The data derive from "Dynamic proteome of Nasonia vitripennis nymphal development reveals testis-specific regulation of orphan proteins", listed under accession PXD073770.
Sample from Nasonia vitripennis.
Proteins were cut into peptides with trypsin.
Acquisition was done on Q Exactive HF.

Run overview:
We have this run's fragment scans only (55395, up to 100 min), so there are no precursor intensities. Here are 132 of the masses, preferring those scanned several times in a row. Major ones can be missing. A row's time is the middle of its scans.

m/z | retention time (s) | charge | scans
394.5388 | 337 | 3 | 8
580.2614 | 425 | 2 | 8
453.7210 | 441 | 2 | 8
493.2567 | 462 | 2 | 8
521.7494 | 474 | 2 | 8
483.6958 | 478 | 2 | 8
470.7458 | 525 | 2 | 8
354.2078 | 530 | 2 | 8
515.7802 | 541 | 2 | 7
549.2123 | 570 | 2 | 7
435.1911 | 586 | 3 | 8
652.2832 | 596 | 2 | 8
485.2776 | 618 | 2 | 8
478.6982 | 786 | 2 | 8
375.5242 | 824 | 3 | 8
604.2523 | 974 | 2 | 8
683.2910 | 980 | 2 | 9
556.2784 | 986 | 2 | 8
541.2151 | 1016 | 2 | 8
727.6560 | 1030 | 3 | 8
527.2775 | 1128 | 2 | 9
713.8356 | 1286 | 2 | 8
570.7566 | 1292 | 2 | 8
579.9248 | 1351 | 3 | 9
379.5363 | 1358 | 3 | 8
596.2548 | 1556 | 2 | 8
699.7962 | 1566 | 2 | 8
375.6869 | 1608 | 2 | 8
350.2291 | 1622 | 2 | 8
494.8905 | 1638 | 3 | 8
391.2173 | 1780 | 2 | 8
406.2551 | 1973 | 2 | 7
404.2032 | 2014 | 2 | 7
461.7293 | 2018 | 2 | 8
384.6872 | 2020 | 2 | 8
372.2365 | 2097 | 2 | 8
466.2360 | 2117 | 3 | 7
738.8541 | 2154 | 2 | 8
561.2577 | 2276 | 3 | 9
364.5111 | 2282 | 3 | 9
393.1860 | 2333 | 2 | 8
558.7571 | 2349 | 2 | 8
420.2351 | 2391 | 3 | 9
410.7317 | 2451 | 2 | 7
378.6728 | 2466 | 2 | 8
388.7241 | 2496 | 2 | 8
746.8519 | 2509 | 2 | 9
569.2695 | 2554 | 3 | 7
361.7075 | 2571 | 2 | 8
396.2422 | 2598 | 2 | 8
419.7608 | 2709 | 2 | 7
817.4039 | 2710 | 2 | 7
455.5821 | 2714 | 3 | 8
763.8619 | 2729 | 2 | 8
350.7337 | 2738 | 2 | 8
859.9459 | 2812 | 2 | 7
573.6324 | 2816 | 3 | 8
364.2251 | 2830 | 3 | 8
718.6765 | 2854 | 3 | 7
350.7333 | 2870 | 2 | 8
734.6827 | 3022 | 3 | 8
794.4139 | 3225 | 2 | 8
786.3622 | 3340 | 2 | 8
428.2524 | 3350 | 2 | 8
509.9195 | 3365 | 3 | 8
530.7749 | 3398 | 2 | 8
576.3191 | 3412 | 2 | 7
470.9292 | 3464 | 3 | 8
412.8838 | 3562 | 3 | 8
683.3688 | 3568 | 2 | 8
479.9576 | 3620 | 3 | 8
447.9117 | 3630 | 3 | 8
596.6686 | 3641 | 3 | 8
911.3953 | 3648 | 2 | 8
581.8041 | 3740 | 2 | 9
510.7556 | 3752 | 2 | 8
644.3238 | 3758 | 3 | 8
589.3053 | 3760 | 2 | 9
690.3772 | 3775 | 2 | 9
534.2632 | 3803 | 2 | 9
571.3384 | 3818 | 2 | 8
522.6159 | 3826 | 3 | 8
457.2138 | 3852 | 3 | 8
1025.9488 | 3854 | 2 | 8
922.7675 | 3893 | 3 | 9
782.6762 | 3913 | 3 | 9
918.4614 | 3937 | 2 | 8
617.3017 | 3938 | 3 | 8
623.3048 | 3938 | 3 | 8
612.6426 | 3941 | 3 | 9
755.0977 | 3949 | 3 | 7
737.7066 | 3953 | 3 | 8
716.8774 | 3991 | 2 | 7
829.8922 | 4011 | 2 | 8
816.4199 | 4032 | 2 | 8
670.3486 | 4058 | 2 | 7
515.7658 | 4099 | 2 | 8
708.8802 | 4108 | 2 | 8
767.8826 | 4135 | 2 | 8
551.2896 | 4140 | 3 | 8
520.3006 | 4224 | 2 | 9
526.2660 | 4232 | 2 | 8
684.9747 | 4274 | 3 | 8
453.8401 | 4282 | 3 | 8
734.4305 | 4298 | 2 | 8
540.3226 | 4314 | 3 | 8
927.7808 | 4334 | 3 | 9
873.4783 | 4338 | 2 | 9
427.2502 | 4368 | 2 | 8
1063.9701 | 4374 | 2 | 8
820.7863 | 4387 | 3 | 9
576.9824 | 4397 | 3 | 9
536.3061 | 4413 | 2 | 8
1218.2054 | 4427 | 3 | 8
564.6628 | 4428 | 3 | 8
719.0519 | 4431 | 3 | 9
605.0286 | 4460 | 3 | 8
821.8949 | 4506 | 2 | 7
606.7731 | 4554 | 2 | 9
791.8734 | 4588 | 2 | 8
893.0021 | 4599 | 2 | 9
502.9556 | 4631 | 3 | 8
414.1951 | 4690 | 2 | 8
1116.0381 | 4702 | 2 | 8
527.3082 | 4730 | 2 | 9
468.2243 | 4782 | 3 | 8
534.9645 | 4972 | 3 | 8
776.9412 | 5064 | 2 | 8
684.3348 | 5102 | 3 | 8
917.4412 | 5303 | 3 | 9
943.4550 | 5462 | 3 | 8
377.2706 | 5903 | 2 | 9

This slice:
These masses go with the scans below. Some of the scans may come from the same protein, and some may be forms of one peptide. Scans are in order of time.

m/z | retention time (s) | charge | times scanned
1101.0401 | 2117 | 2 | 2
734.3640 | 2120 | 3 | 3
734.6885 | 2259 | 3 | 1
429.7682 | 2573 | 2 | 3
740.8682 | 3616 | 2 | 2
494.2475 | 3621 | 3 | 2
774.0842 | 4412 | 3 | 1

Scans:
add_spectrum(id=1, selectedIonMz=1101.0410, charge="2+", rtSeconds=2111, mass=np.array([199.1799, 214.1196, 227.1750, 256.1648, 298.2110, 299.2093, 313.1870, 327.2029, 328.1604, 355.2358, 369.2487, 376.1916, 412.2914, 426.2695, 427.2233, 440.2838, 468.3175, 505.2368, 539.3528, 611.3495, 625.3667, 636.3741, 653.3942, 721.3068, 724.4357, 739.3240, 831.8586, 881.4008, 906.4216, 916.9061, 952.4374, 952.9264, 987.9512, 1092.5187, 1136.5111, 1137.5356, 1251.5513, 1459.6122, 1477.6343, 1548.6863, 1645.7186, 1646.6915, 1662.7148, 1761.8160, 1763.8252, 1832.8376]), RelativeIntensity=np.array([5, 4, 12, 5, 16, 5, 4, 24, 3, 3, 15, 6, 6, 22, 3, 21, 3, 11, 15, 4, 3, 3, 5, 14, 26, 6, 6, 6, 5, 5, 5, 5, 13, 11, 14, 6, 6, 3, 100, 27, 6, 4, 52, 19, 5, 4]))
Possible sequences:
  ILAAAVNAPEDETGKTDENSR | 0.99
From: Uncharacterized protein (A0A7M7Q8T5)
Ions assigned: [(199.1799, "a2"), (214.1196, "VN internal"), (227.1750, "b2"), (256.1648, "LAA internal"), (298.2110, "b3"), (313.1870, "AAAV internal"), (327.2029, "LAAA internal"), (369.2487, "b4"), (376.1916, "y3"), (412.2914, "a5"), (440.2838, "b5"), (505.2368, "y4"), (539.3528, "b6"), (636.3741, "b7-NH3"), (653.3942, "b7"), (721.3068, "y6"), (724.4357, "b8"), (739.3240, "y13++"), (831.8586, "y15++"), (881.4008, "y16++"), (906.4216, "y8"), (916.9061, "y17++"), (952.4374, "y18++"), (987.9512, "y19++"), (1092.5187, "prec-NH3++"), (1136.5111, "y10"), (1251.5513, "y11"), (1459.6122, "y13-H2O"), (1477.6343, "y13"), (1548.6863, "y14"), (1645.7186, "y15-NH3"), (1662.7148, "y15"), (1761.8160, "y16"), (1832.8376, "y17")]

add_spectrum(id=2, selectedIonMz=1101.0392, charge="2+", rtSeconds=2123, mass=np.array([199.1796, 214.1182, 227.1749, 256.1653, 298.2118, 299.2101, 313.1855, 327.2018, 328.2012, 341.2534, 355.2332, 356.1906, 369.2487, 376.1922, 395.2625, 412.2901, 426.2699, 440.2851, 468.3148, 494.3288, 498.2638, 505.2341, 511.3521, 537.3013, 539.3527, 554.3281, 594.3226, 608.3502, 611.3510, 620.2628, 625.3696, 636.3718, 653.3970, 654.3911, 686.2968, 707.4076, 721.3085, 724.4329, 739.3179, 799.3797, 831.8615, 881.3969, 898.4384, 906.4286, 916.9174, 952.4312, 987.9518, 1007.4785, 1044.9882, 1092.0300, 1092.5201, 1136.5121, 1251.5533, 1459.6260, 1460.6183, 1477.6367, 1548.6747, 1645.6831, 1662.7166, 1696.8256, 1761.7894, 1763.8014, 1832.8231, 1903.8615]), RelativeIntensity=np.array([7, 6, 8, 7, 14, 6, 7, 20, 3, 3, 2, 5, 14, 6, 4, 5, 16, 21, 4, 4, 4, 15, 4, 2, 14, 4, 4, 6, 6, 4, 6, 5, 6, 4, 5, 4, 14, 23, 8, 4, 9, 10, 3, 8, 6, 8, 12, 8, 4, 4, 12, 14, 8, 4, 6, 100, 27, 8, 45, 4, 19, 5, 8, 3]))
Same precursor as scan 1 and at about the same time. Recurring here: scan 1's y15, y15++, y16, y16++, y17, y17++, y18++ and y19++.
Possible sequences:
  ILAAAVNAPEDETGKTDENSR | 0.99
From: Uncharacterized protein (A0A7M7Q8T5)
Ions assigned: [(199.1796, "a2"), (214.1182, "VN internal"), (227.1749, "b2"), (256.1653, "LAA internal"), (298.2118, "b3"), (313.1855, "AAAV internal"), (327.2018, "LAAA internal"), (341.2534, "a4"), (356.1906, "AAVN internal"), (369.2487, "b4"), (376.1922, "y3"), (412.2901, "a5"), (440.2851, "b5"), (505.2341, "y4"), (539.3527, "b6"), (620.2628, "y5"), (636.3718, "b7-NH3"), (653.3970, "b7"), (707.4076, "b8-NH3"), (721.3085, "y6"), (724.4329, "b8"), (739.3179, "y13++"), (831.8615, "y15++"), (881.3969, "y16++"), (906.4286, "y8"), (916.9174, "y17++"), (952.4312, "y18++"), (987.9518, "y19++"), (1007.4785, "y9"), (1092.0300, "prec-H2O++"), (1092.5201, "prec-NH3++"), (1136.5121, "y10"), (1251.5533, "y11"), (1459.6260, "y13-H2O"), (1460.6183, "y13-NH3"), (1477.6367, "y13"), (1548.6747, "y14"), (1645.6831, "y15-NH3"), (1662.7166, "y15"), (1696.8256, "b17"), (1761.7894, "y16"), (1832.8231, "y17"), (1903.8615, "y18")]

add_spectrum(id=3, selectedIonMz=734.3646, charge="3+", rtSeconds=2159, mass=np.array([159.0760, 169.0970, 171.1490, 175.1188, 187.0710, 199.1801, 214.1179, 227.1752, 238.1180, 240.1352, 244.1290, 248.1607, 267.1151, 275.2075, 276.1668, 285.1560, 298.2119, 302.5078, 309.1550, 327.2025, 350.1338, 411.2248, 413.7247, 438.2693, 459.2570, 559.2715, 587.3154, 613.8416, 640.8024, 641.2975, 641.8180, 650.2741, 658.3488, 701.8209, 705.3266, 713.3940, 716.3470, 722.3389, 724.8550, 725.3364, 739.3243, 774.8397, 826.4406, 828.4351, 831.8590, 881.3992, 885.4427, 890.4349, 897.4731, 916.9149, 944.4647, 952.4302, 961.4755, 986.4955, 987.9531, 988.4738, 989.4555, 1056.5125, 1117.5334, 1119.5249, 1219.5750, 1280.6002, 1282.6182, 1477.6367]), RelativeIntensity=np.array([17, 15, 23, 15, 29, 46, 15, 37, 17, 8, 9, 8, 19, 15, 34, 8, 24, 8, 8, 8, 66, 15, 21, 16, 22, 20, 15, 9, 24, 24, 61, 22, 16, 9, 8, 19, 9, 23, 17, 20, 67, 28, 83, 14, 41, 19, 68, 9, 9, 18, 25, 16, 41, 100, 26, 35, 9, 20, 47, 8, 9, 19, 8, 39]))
The same neutral mass as scan 1, in a different charge state. Recurring here: scan 1's b3, y13, y13++, y15++, y16++, y17++, y18++ and y19++.
Possible sequences:
  ILAAAVNAPEDETGKTDENSR | 0.90
From: Uncharacterized protein (A0A7M7Q8T5)
Ions assigned: [(175.1188, "y1"), (199.1801, "a2"), (214.1179, "AAA internal"), (227.1752, "b2"), (285.1560, "AVN internal"), (298.2119, "b3"), (327.2025, "LAAA internal"), (739.3243, "y13++"), (774.8397, "y14++"), (831.8590, "y15++"), (881.3992, "y16++"), (916.9149, "y17++"), (952.4302, "y18++"), (987.9531, "y19++"), (989.4555, "y9-H2O"), (1477.6367, "y13")]
Likely co-fragmented peptide: GEYMTGDQFYKK (2+), giving b2 187.0710, y2 275.2075, b3 350.1338, y3 438.2693, y5 713.3940, y7 885.4427, y8 986.4955, y9 1117.5334, y10 1280.6002

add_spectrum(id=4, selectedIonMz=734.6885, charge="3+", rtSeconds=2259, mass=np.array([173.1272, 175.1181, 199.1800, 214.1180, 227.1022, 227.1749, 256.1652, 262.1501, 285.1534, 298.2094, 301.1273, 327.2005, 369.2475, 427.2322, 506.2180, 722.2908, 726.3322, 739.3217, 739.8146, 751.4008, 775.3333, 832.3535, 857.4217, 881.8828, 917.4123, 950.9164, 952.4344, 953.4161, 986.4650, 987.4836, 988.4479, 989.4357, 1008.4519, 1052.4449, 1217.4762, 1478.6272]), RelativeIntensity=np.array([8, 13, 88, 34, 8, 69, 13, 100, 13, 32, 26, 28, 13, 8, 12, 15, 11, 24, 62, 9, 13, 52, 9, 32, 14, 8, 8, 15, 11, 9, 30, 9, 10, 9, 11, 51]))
Against scan 3, the neutral mass is about 0.97 Da heavier. Shared peaks include that scan's b2, b3 and y1. Moved by the same mass, divided by the ion's charge: scan 3's y13 to 1478.6272, y13++ to 739.8146, y14++ to 775.3333, y15++ to 832.3535, y16++ to 881.8828.
Possible sequences:
  ILAAAVNAPEDETGKTDEN(deam)SR | 0.99
From: Uncharacterized protein (A0A7M7Q8T5)
Ions assigned: [(175.1181, "y1"), (199.1800, "a2"), (214.1180, "VN internal"), (227.1022, "PE internal"), (227.1749, "b2"), (256.1652, "LAA internal"), (262.1501, "y2"), (285.1534, "AVN internal"), (298.2094, "b3"), (327.2005, "LAAA internal"), (369.2475, "b4"), (506.2180, "y4"), (722.2908, "y6"), (739.8146, "y13++"), (775.3333, "y14++"), (832.3535, "y15++"), (881.8828, "y16++"), (917.4123, "y17++"), (988.4479, "y19++"), (1008.4519, "y9"), (1478.6272, "y13")]

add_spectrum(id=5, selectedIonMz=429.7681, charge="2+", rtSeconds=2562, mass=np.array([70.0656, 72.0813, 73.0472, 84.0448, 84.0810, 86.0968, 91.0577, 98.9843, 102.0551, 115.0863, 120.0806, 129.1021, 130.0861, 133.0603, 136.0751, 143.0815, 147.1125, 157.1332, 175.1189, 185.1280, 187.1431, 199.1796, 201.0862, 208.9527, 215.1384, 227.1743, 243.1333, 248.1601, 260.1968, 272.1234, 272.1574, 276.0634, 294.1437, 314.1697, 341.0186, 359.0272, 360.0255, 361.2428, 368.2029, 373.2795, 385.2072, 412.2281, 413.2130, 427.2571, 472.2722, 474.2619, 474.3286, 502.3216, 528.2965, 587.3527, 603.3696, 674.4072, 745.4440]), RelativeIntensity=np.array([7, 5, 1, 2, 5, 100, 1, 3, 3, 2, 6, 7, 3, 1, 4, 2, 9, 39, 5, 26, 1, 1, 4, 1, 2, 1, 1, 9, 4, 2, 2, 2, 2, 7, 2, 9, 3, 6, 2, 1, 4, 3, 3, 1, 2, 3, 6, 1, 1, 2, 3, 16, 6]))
Possible sequences:
  LAAELLTK | 0.99
From: Uncharacterized protein (A0A7M7Q8T5)
Ions assigned: [(84.0448, "immonium E-H2O"), (84.0810, "immonium K-NH3"), (86.0968, "immonium L/I"), (102.0551, "immonium E"), (115.0863, "AA-CO internal"), (129.1021, "y1-H2O"), (130.0861, "y1-NH3"), (143.0815, "AA internal"), (147.1125, "y1"), (157.1332, "a2"), (185.1280, "b2"), (187.1431, "LT-CO internal"), (199.1796, "LL-CO internal"), (201.0862, "AE internal"), (215.1384, "LT internal"), (227.1743, "LL internal"), (243.1333, "EL internal"), (248.1601, "y2"), (272.1234, "AAE internal"), (314.1697, "AEL internal"), (361.2428, "y3"), (385.2072, "b4"), (427.2571, "AELL internal"), (474.3286, "y4"), (603.3696, "y5"), (674.4072, "y6"), (745.4440, "y7")]

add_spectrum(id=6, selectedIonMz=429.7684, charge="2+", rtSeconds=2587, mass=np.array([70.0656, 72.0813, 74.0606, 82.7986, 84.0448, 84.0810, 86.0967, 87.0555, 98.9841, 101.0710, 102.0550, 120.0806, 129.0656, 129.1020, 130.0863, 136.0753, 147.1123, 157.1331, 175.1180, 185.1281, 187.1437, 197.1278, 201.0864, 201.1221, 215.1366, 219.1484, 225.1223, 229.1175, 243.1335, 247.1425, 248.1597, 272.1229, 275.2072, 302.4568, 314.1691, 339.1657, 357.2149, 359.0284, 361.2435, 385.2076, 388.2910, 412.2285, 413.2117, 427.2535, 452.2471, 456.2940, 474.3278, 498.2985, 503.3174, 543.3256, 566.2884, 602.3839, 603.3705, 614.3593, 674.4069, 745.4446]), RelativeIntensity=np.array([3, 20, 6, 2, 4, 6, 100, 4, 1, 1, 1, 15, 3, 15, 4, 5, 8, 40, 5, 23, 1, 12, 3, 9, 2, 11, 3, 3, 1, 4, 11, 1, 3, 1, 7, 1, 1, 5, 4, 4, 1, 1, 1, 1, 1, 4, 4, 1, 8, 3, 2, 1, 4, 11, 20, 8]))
Same precursor as scan 5 and at about the same time. Shared peaks include scan 5's b4, y1, y2, y3, y4, y5, y6 and y7.
Possible sequences:
  LAAELLTK | 0.99
From: Uncharacterized protein (A0A7M7Q8T5)
Ions assigned: [(74.0606, "immonium T"), (84.0448, "immonium E-H2O"), (84.0810, "immonium K-NH3"), (86.0967, "immonium L/I"), (102.0550, "immonium E"), (129.1020, "y1-H2O"), (130.0863, "y1-NH3"), (147.1123, "y1"), (157.1331, "a2"), (185.1281, "b2"), (187.1437, "LT-CO internal"), (197.1278, "LT-H2O internal"), (201.0864, "AE internal"), (215.1366, "LT internal"), (225.1223, "EL-H2O internal"), (243.1335, "EL internal"), (248.1597, "y2"), (272.1229, "AAE internal"), (314.1691, "AEL internal"), (357.2149, "a4"), (361.2435, "y3"), (385.2076, "b4"), (427.2535, "AELL internal"), (474.3278, "y4"), (603.3705, "y5"), (674.4069, "y6"), (745.4446, "y7")]

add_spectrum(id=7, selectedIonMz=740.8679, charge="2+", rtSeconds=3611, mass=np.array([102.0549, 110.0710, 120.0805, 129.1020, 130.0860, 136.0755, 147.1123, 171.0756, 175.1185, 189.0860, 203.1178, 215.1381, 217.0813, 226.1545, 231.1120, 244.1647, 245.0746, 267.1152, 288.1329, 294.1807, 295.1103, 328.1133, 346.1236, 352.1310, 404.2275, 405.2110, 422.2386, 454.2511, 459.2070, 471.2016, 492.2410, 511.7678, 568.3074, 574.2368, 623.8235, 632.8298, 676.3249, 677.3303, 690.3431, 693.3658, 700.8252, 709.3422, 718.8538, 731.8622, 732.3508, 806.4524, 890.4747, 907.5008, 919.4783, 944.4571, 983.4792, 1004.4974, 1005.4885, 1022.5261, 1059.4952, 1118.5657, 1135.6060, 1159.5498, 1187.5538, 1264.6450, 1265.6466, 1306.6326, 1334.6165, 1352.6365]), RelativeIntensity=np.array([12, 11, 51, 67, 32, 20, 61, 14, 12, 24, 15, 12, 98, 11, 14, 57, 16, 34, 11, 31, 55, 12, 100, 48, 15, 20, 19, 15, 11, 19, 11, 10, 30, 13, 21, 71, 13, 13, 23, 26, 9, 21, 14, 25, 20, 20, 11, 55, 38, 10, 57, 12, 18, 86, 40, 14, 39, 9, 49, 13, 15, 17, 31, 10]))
Possible sequences:
  TDELDTLRDQFK | 0.99
From: Uncharacterized protein (A0A7M7Q8T5)
Ions assigned: [(102.0549, "immonium E"), (120.0805, "immonium F"), (129.1020, "y1-H2O"), (130.0860, "y1-NH3"), (147.1123, "y1"), (189.0860, "a2"), (215.1381, "TL internal"), (217.0813, "b2"), (245.0746, "DE internal"), (294.1807, "y2"), (328.1133, "b3-H2O"), (346.1236, "b3"), (404.2275, "y3-H2O"), (405.2110, "y3-NH3"), (422.2386, "y3"), (454.2511, "y7++"), (459.2070, "b4"), (511.7678, "y8++"), (568.3074, "y9++"), (574.2368, "b5"), (623.8235, "y10-H2O++"), (632.8298, "y10++"), (690.3431, "y11++"), (693.3658, "y5"), (731.8622, "prec-H2O++"), (732.3508, "prec-NH3++"), (806.4524, "y6"), (890.4747, "y7-NH3"), (907.5008, "y7"), (944.4571, "b8"), (1005.4885, "y8-NH3"), (1022.5261, "y8"), (1059.4952, "b9"), (1135.6060, "y9"), (1159.5498, "a10"), (1187.5538, "b10"), (1264.6450, "y10"), (1265.6466, "y10 isotope"), (1306.6326, "a11"), (1334.6165, "b11")]

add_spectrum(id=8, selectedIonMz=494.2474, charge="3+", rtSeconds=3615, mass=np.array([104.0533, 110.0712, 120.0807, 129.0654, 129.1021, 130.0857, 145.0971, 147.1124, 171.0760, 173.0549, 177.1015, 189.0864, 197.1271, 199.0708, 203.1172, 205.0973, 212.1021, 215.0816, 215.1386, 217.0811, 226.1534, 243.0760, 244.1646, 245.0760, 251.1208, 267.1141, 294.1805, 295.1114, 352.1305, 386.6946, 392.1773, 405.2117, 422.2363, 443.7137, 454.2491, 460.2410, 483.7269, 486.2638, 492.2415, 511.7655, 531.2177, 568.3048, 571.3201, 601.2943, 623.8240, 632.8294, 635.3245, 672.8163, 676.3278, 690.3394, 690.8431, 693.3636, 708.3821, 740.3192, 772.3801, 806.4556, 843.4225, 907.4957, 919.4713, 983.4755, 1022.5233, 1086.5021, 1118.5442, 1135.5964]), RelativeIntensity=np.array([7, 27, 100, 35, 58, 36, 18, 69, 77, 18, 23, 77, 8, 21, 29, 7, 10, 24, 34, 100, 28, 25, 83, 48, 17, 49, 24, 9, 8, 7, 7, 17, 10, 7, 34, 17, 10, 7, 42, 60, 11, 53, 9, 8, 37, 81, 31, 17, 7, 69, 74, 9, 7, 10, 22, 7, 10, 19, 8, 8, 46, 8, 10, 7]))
The same neutral mass as scan 7, at another charge and at about the same time. Shared peaks include scan 7's y7, y7++, y8, y8++, y9, y9++, y10++ and y11++.
Possible sequences:
  TDELDTLRDQFK | 0.99
From: Uncharacterized protein (A0A7M7Q8T5)
Ions assigned: [(120.0807, "immonium F"), (129.1021, "y1-H2O"), (130.0857, "y1-NH3"), (147.1124, "y1"), (189.0864, "a2"), (197.1271, "TL-H2O internal"), (199.0708, "b2-H2O"), (215.1386, "TL internal"), (217.0811, "b2"), (245.0760, "DE internal"), (294.1805, "y2"), (405.2117, "y3-NH3"), (422.2363, "y3"), (454.2491, "y7++"), (486.2638, "DTLR internal"), (511.7655, "y8++"), (568.3048, "y9++"), (623.8240, "y10-H2O++"), (632.8294, "y10++"), (690.3394, "y11++"), (690.8431, "y11++ isotope"), (693.3636, "y5"), (806.4556, "y6"), (907.4957, "y7"), (1022.5233, "y8"), (1135.5964, "y9")]
Likely co-fragmented peptide: M(ox)FGFPNHMM(ox)LPK (3+), giving y2 244.1646, b2 295.1114, b3 352.1305, y5 635.3245, y6 772.3801, y8 983.4755

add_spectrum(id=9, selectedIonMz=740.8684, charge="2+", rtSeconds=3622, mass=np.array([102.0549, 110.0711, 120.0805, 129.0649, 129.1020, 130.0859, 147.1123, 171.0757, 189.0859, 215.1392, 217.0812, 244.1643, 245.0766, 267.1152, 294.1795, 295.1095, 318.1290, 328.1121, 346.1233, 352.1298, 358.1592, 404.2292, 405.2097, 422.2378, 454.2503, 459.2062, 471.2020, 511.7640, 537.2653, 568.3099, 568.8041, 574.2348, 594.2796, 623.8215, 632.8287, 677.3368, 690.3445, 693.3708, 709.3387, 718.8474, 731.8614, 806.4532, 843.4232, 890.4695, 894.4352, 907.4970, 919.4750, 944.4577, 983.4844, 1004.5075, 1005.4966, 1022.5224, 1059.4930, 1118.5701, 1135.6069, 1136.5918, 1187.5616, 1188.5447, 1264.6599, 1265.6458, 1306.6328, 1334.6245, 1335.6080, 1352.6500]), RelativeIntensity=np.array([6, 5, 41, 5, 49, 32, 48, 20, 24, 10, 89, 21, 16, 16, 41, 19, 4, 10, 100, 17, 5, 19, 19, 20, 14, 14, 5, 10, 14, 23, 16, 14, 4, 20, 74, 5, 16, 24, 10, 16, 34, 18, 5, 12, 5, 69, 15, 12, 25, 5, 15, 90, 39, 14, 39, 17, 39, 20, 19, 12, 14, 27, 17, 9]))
The same precursor as scan 7 and at about the same time. The peaks in common include that scan's y7++, y8, y8++, y9, y9++, y10, y10++ and y11++.
Possible sequences:
  TDELDTLRDQFK | 0.99
From: Uncharacterized protein (A0A7M7Q8T5)
Ions assigned: [(102.0549, "immonium E"), (120.0805, "immonium F"), (129.1020, "y1-H2O"), (130.0859, "y1-NH3"), (147.1123, "y1"), (189.0859, "a2"), (215.1392, "TL internal"), (217.0812, "b2"), (245.0766, "DE internal"), (294.1795, "y2"), (318.1290, "a3"), (328.1121, "b3-H2O"), (346.1233, "b3"), (358.1592, "DEL internal"), (404.2292, "y3-H2O"), (405.2097, "y3-NH3"), (422.2378, "y3"), (454.2503, "y7++"), (459.2062, "b4"), (511.7640, "y8++"), (537.2653, "y4"), (568.3099, "y9++"), (574.2348, "b5"), (594.2796, "b10++"), (623.8215, "y10-H2O++"), (632.8287, "y10++"), (690.3445, "y11++"), (693.3708, "y5"), (731.8614, "prec-H2O++"), (806.4532, "y6"), (890.4695, "y7-NH3"), (907.4970, "y7"), (944.4577, "b8"), (1004.5075, "y8-H2O"), (1005.4966, "y8-NH3"), (1022.5224, "y8"), (1059.4930, "b9"), (1118.5701, "y9-NH3"), (1135.6069, "y9"), (1187.5616, "b10"), (1264.6599, "y10"), (1334.6245, "b11")]

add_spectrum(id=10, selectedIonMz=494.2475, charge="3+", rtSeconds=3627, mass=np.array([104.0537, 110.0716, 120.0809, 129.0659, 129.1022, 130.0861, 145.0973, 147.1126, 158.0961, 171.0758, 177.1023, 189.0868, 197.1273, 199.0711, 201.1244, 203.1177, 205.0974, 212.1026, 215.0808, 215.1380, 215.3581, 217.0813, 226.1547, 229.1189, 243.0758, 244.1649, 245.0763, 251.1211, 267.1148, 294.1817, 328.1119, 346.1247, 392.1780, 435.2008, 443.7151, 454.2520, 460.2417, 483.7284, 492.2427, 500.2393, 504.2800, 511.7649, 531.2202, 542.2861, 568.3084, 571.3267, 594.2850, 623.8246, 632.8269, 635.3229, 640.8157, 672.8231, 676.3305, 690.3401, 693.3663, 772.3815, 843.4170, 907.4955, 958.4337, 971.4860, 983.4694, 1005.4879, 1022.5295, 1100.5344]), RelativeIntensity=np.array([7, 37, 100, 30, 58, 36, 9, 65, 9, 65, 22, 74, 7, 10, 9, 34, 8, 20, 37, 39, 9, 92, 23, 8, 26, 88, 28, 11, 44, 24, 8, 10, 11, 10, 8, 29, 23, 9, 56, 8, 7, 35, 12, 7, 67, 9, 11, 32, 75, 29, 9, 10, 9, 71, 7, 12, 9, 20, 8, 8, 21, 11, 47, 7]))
Same precursor as scan 8 and at about the same time. Recurring here: that scan's y5, y7, y7++, y8, y8++, y9++, y10++ and y11++.
Possible sequences:
  TDELDTLRDQFK | 0.99
From: Uncharacterized protein (A0A7M7Q8T5)
Ions assigned: [(120.0809, "immonium F"), (129.1022, "y1-H2O"), (130.0861, "y1-NH3"), (147.1126, "y1"), (189.0868, "a2"), (197.1273, "TL-H2O internal"), (199.0711, "b2-H2O"), (201.1244, "LD-CO internal"), (215.1380, "TL internal"), (217.0813, "b2"), (229.1189, "LD internal"), (245.0763, "DE internal"), (294.1817, "y2"), (328.1119, "b3-H2O"), (346.1247, "b3"), (454.2520, "y7++"), (511.7649, "y8++"), (568.3084, "y9++"), (594.2850, "b10++"), (623.8246, "y10-H2O++"), (632.8269, "y10++"), (676.3305, "y5-NH3"), (690.3401, "y11++"), (693.3663, "y5"), (907.4955, "y7"), (1005.4879, "y8-NH3"), (1022.5295, "y8")]

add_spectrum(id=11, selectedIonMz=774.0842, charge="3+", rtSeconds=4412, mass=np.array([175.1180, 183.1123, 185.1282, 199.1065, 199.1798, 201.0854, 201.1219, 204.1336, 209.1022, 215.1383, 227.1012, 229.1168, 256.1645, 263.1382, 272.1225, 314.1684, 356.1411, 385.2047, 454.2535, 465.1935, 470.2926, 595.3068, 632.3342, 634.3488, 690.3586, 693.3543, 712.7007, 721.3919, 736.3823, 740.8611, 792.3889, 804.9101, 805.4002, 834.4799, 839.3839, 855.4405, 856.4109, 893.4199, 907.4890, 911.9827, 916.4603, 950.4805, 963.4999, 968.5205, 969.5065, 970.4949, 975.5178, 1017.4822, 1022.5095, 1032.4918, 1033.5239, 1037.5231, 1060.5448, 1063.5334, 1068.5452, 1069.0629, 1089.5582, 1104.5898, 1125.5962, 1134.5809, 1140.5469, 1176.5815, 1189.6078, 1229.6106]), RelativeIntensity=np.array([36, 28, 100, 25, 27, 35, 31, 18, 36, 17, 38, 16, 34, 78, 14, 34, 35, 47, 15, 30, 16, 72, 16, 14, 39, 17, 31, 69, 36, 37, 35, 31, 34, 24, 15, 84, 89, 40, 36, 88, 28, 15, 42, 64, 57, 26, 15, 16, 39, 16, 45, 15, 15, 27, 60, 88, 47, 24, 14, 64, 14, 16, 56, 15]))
Compared with scan 9, this peptide measures about 839.51 Da heavier. The peaks in common include that scan's y5, y7, y7++ and y8.
Possible sequences:
  LAAELLTKTDELDTLRDQFK | 0.99
From: Uncharacterized protein (A0A7M7Q8T5)
Ions assigned: [(185.1282, "b2"), (256.1645, "b3"), (272.1225, "AAE internal"), (314.1684, "AEL internal"), (385.2047, "b4"), (454.2535, "y7++"), (693.3543, "y5"), (736.3823, "y19+++"), (740.8611, "y12++"), (804.9101, "y13++"), (855.4405, "y14++"), (907.4890, "y7"), (911.9827, "y15++"), (968.5205, "y16++"), (1022.5095, "y8"), (1068.5452, "y18++")]

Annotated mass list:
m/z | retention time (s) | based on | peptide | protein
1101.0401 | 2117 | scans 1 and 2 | ILAAAVNAPEDETGKTDENSR | Uncharacterized protein (A0A7M7Q8T5)
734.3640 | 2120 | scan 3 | ILAAAVNAPEDETGKTDENSR | Uncharacterized protein (A0A7M7Q8T5)
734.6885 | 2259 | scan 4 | ILAAAVNAPEDETGKTDEN(deam)SR | Uncharacterized protein (A0A7M7Q8T5)
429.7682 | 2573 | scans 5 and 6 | LAAELLTK | Uncharacterized protein (A0A7M7Q8T5)
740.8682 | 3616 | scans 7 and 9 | TDELDTLRDQFK | Uncharacterized protein (A0A7M7Q8T5)
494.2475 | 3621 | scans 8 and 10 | TDELDTLRDQFK | Uncharacterized protein (A0A7M7Q8T5)
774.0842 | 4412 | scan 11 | LAAELLTKTDELDTLRDQFK | Uncharacterized protein (A0A7M7Q8T5)

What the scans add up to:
- Scans 1, 2, 3, 4, 5, 6, 7, 8, 9, 10 and 11: 4 peptides of Uncharacterized protein (A0A7M7Q8T5). These scans cover residues 427-447 and 451-470 of its 668 residues.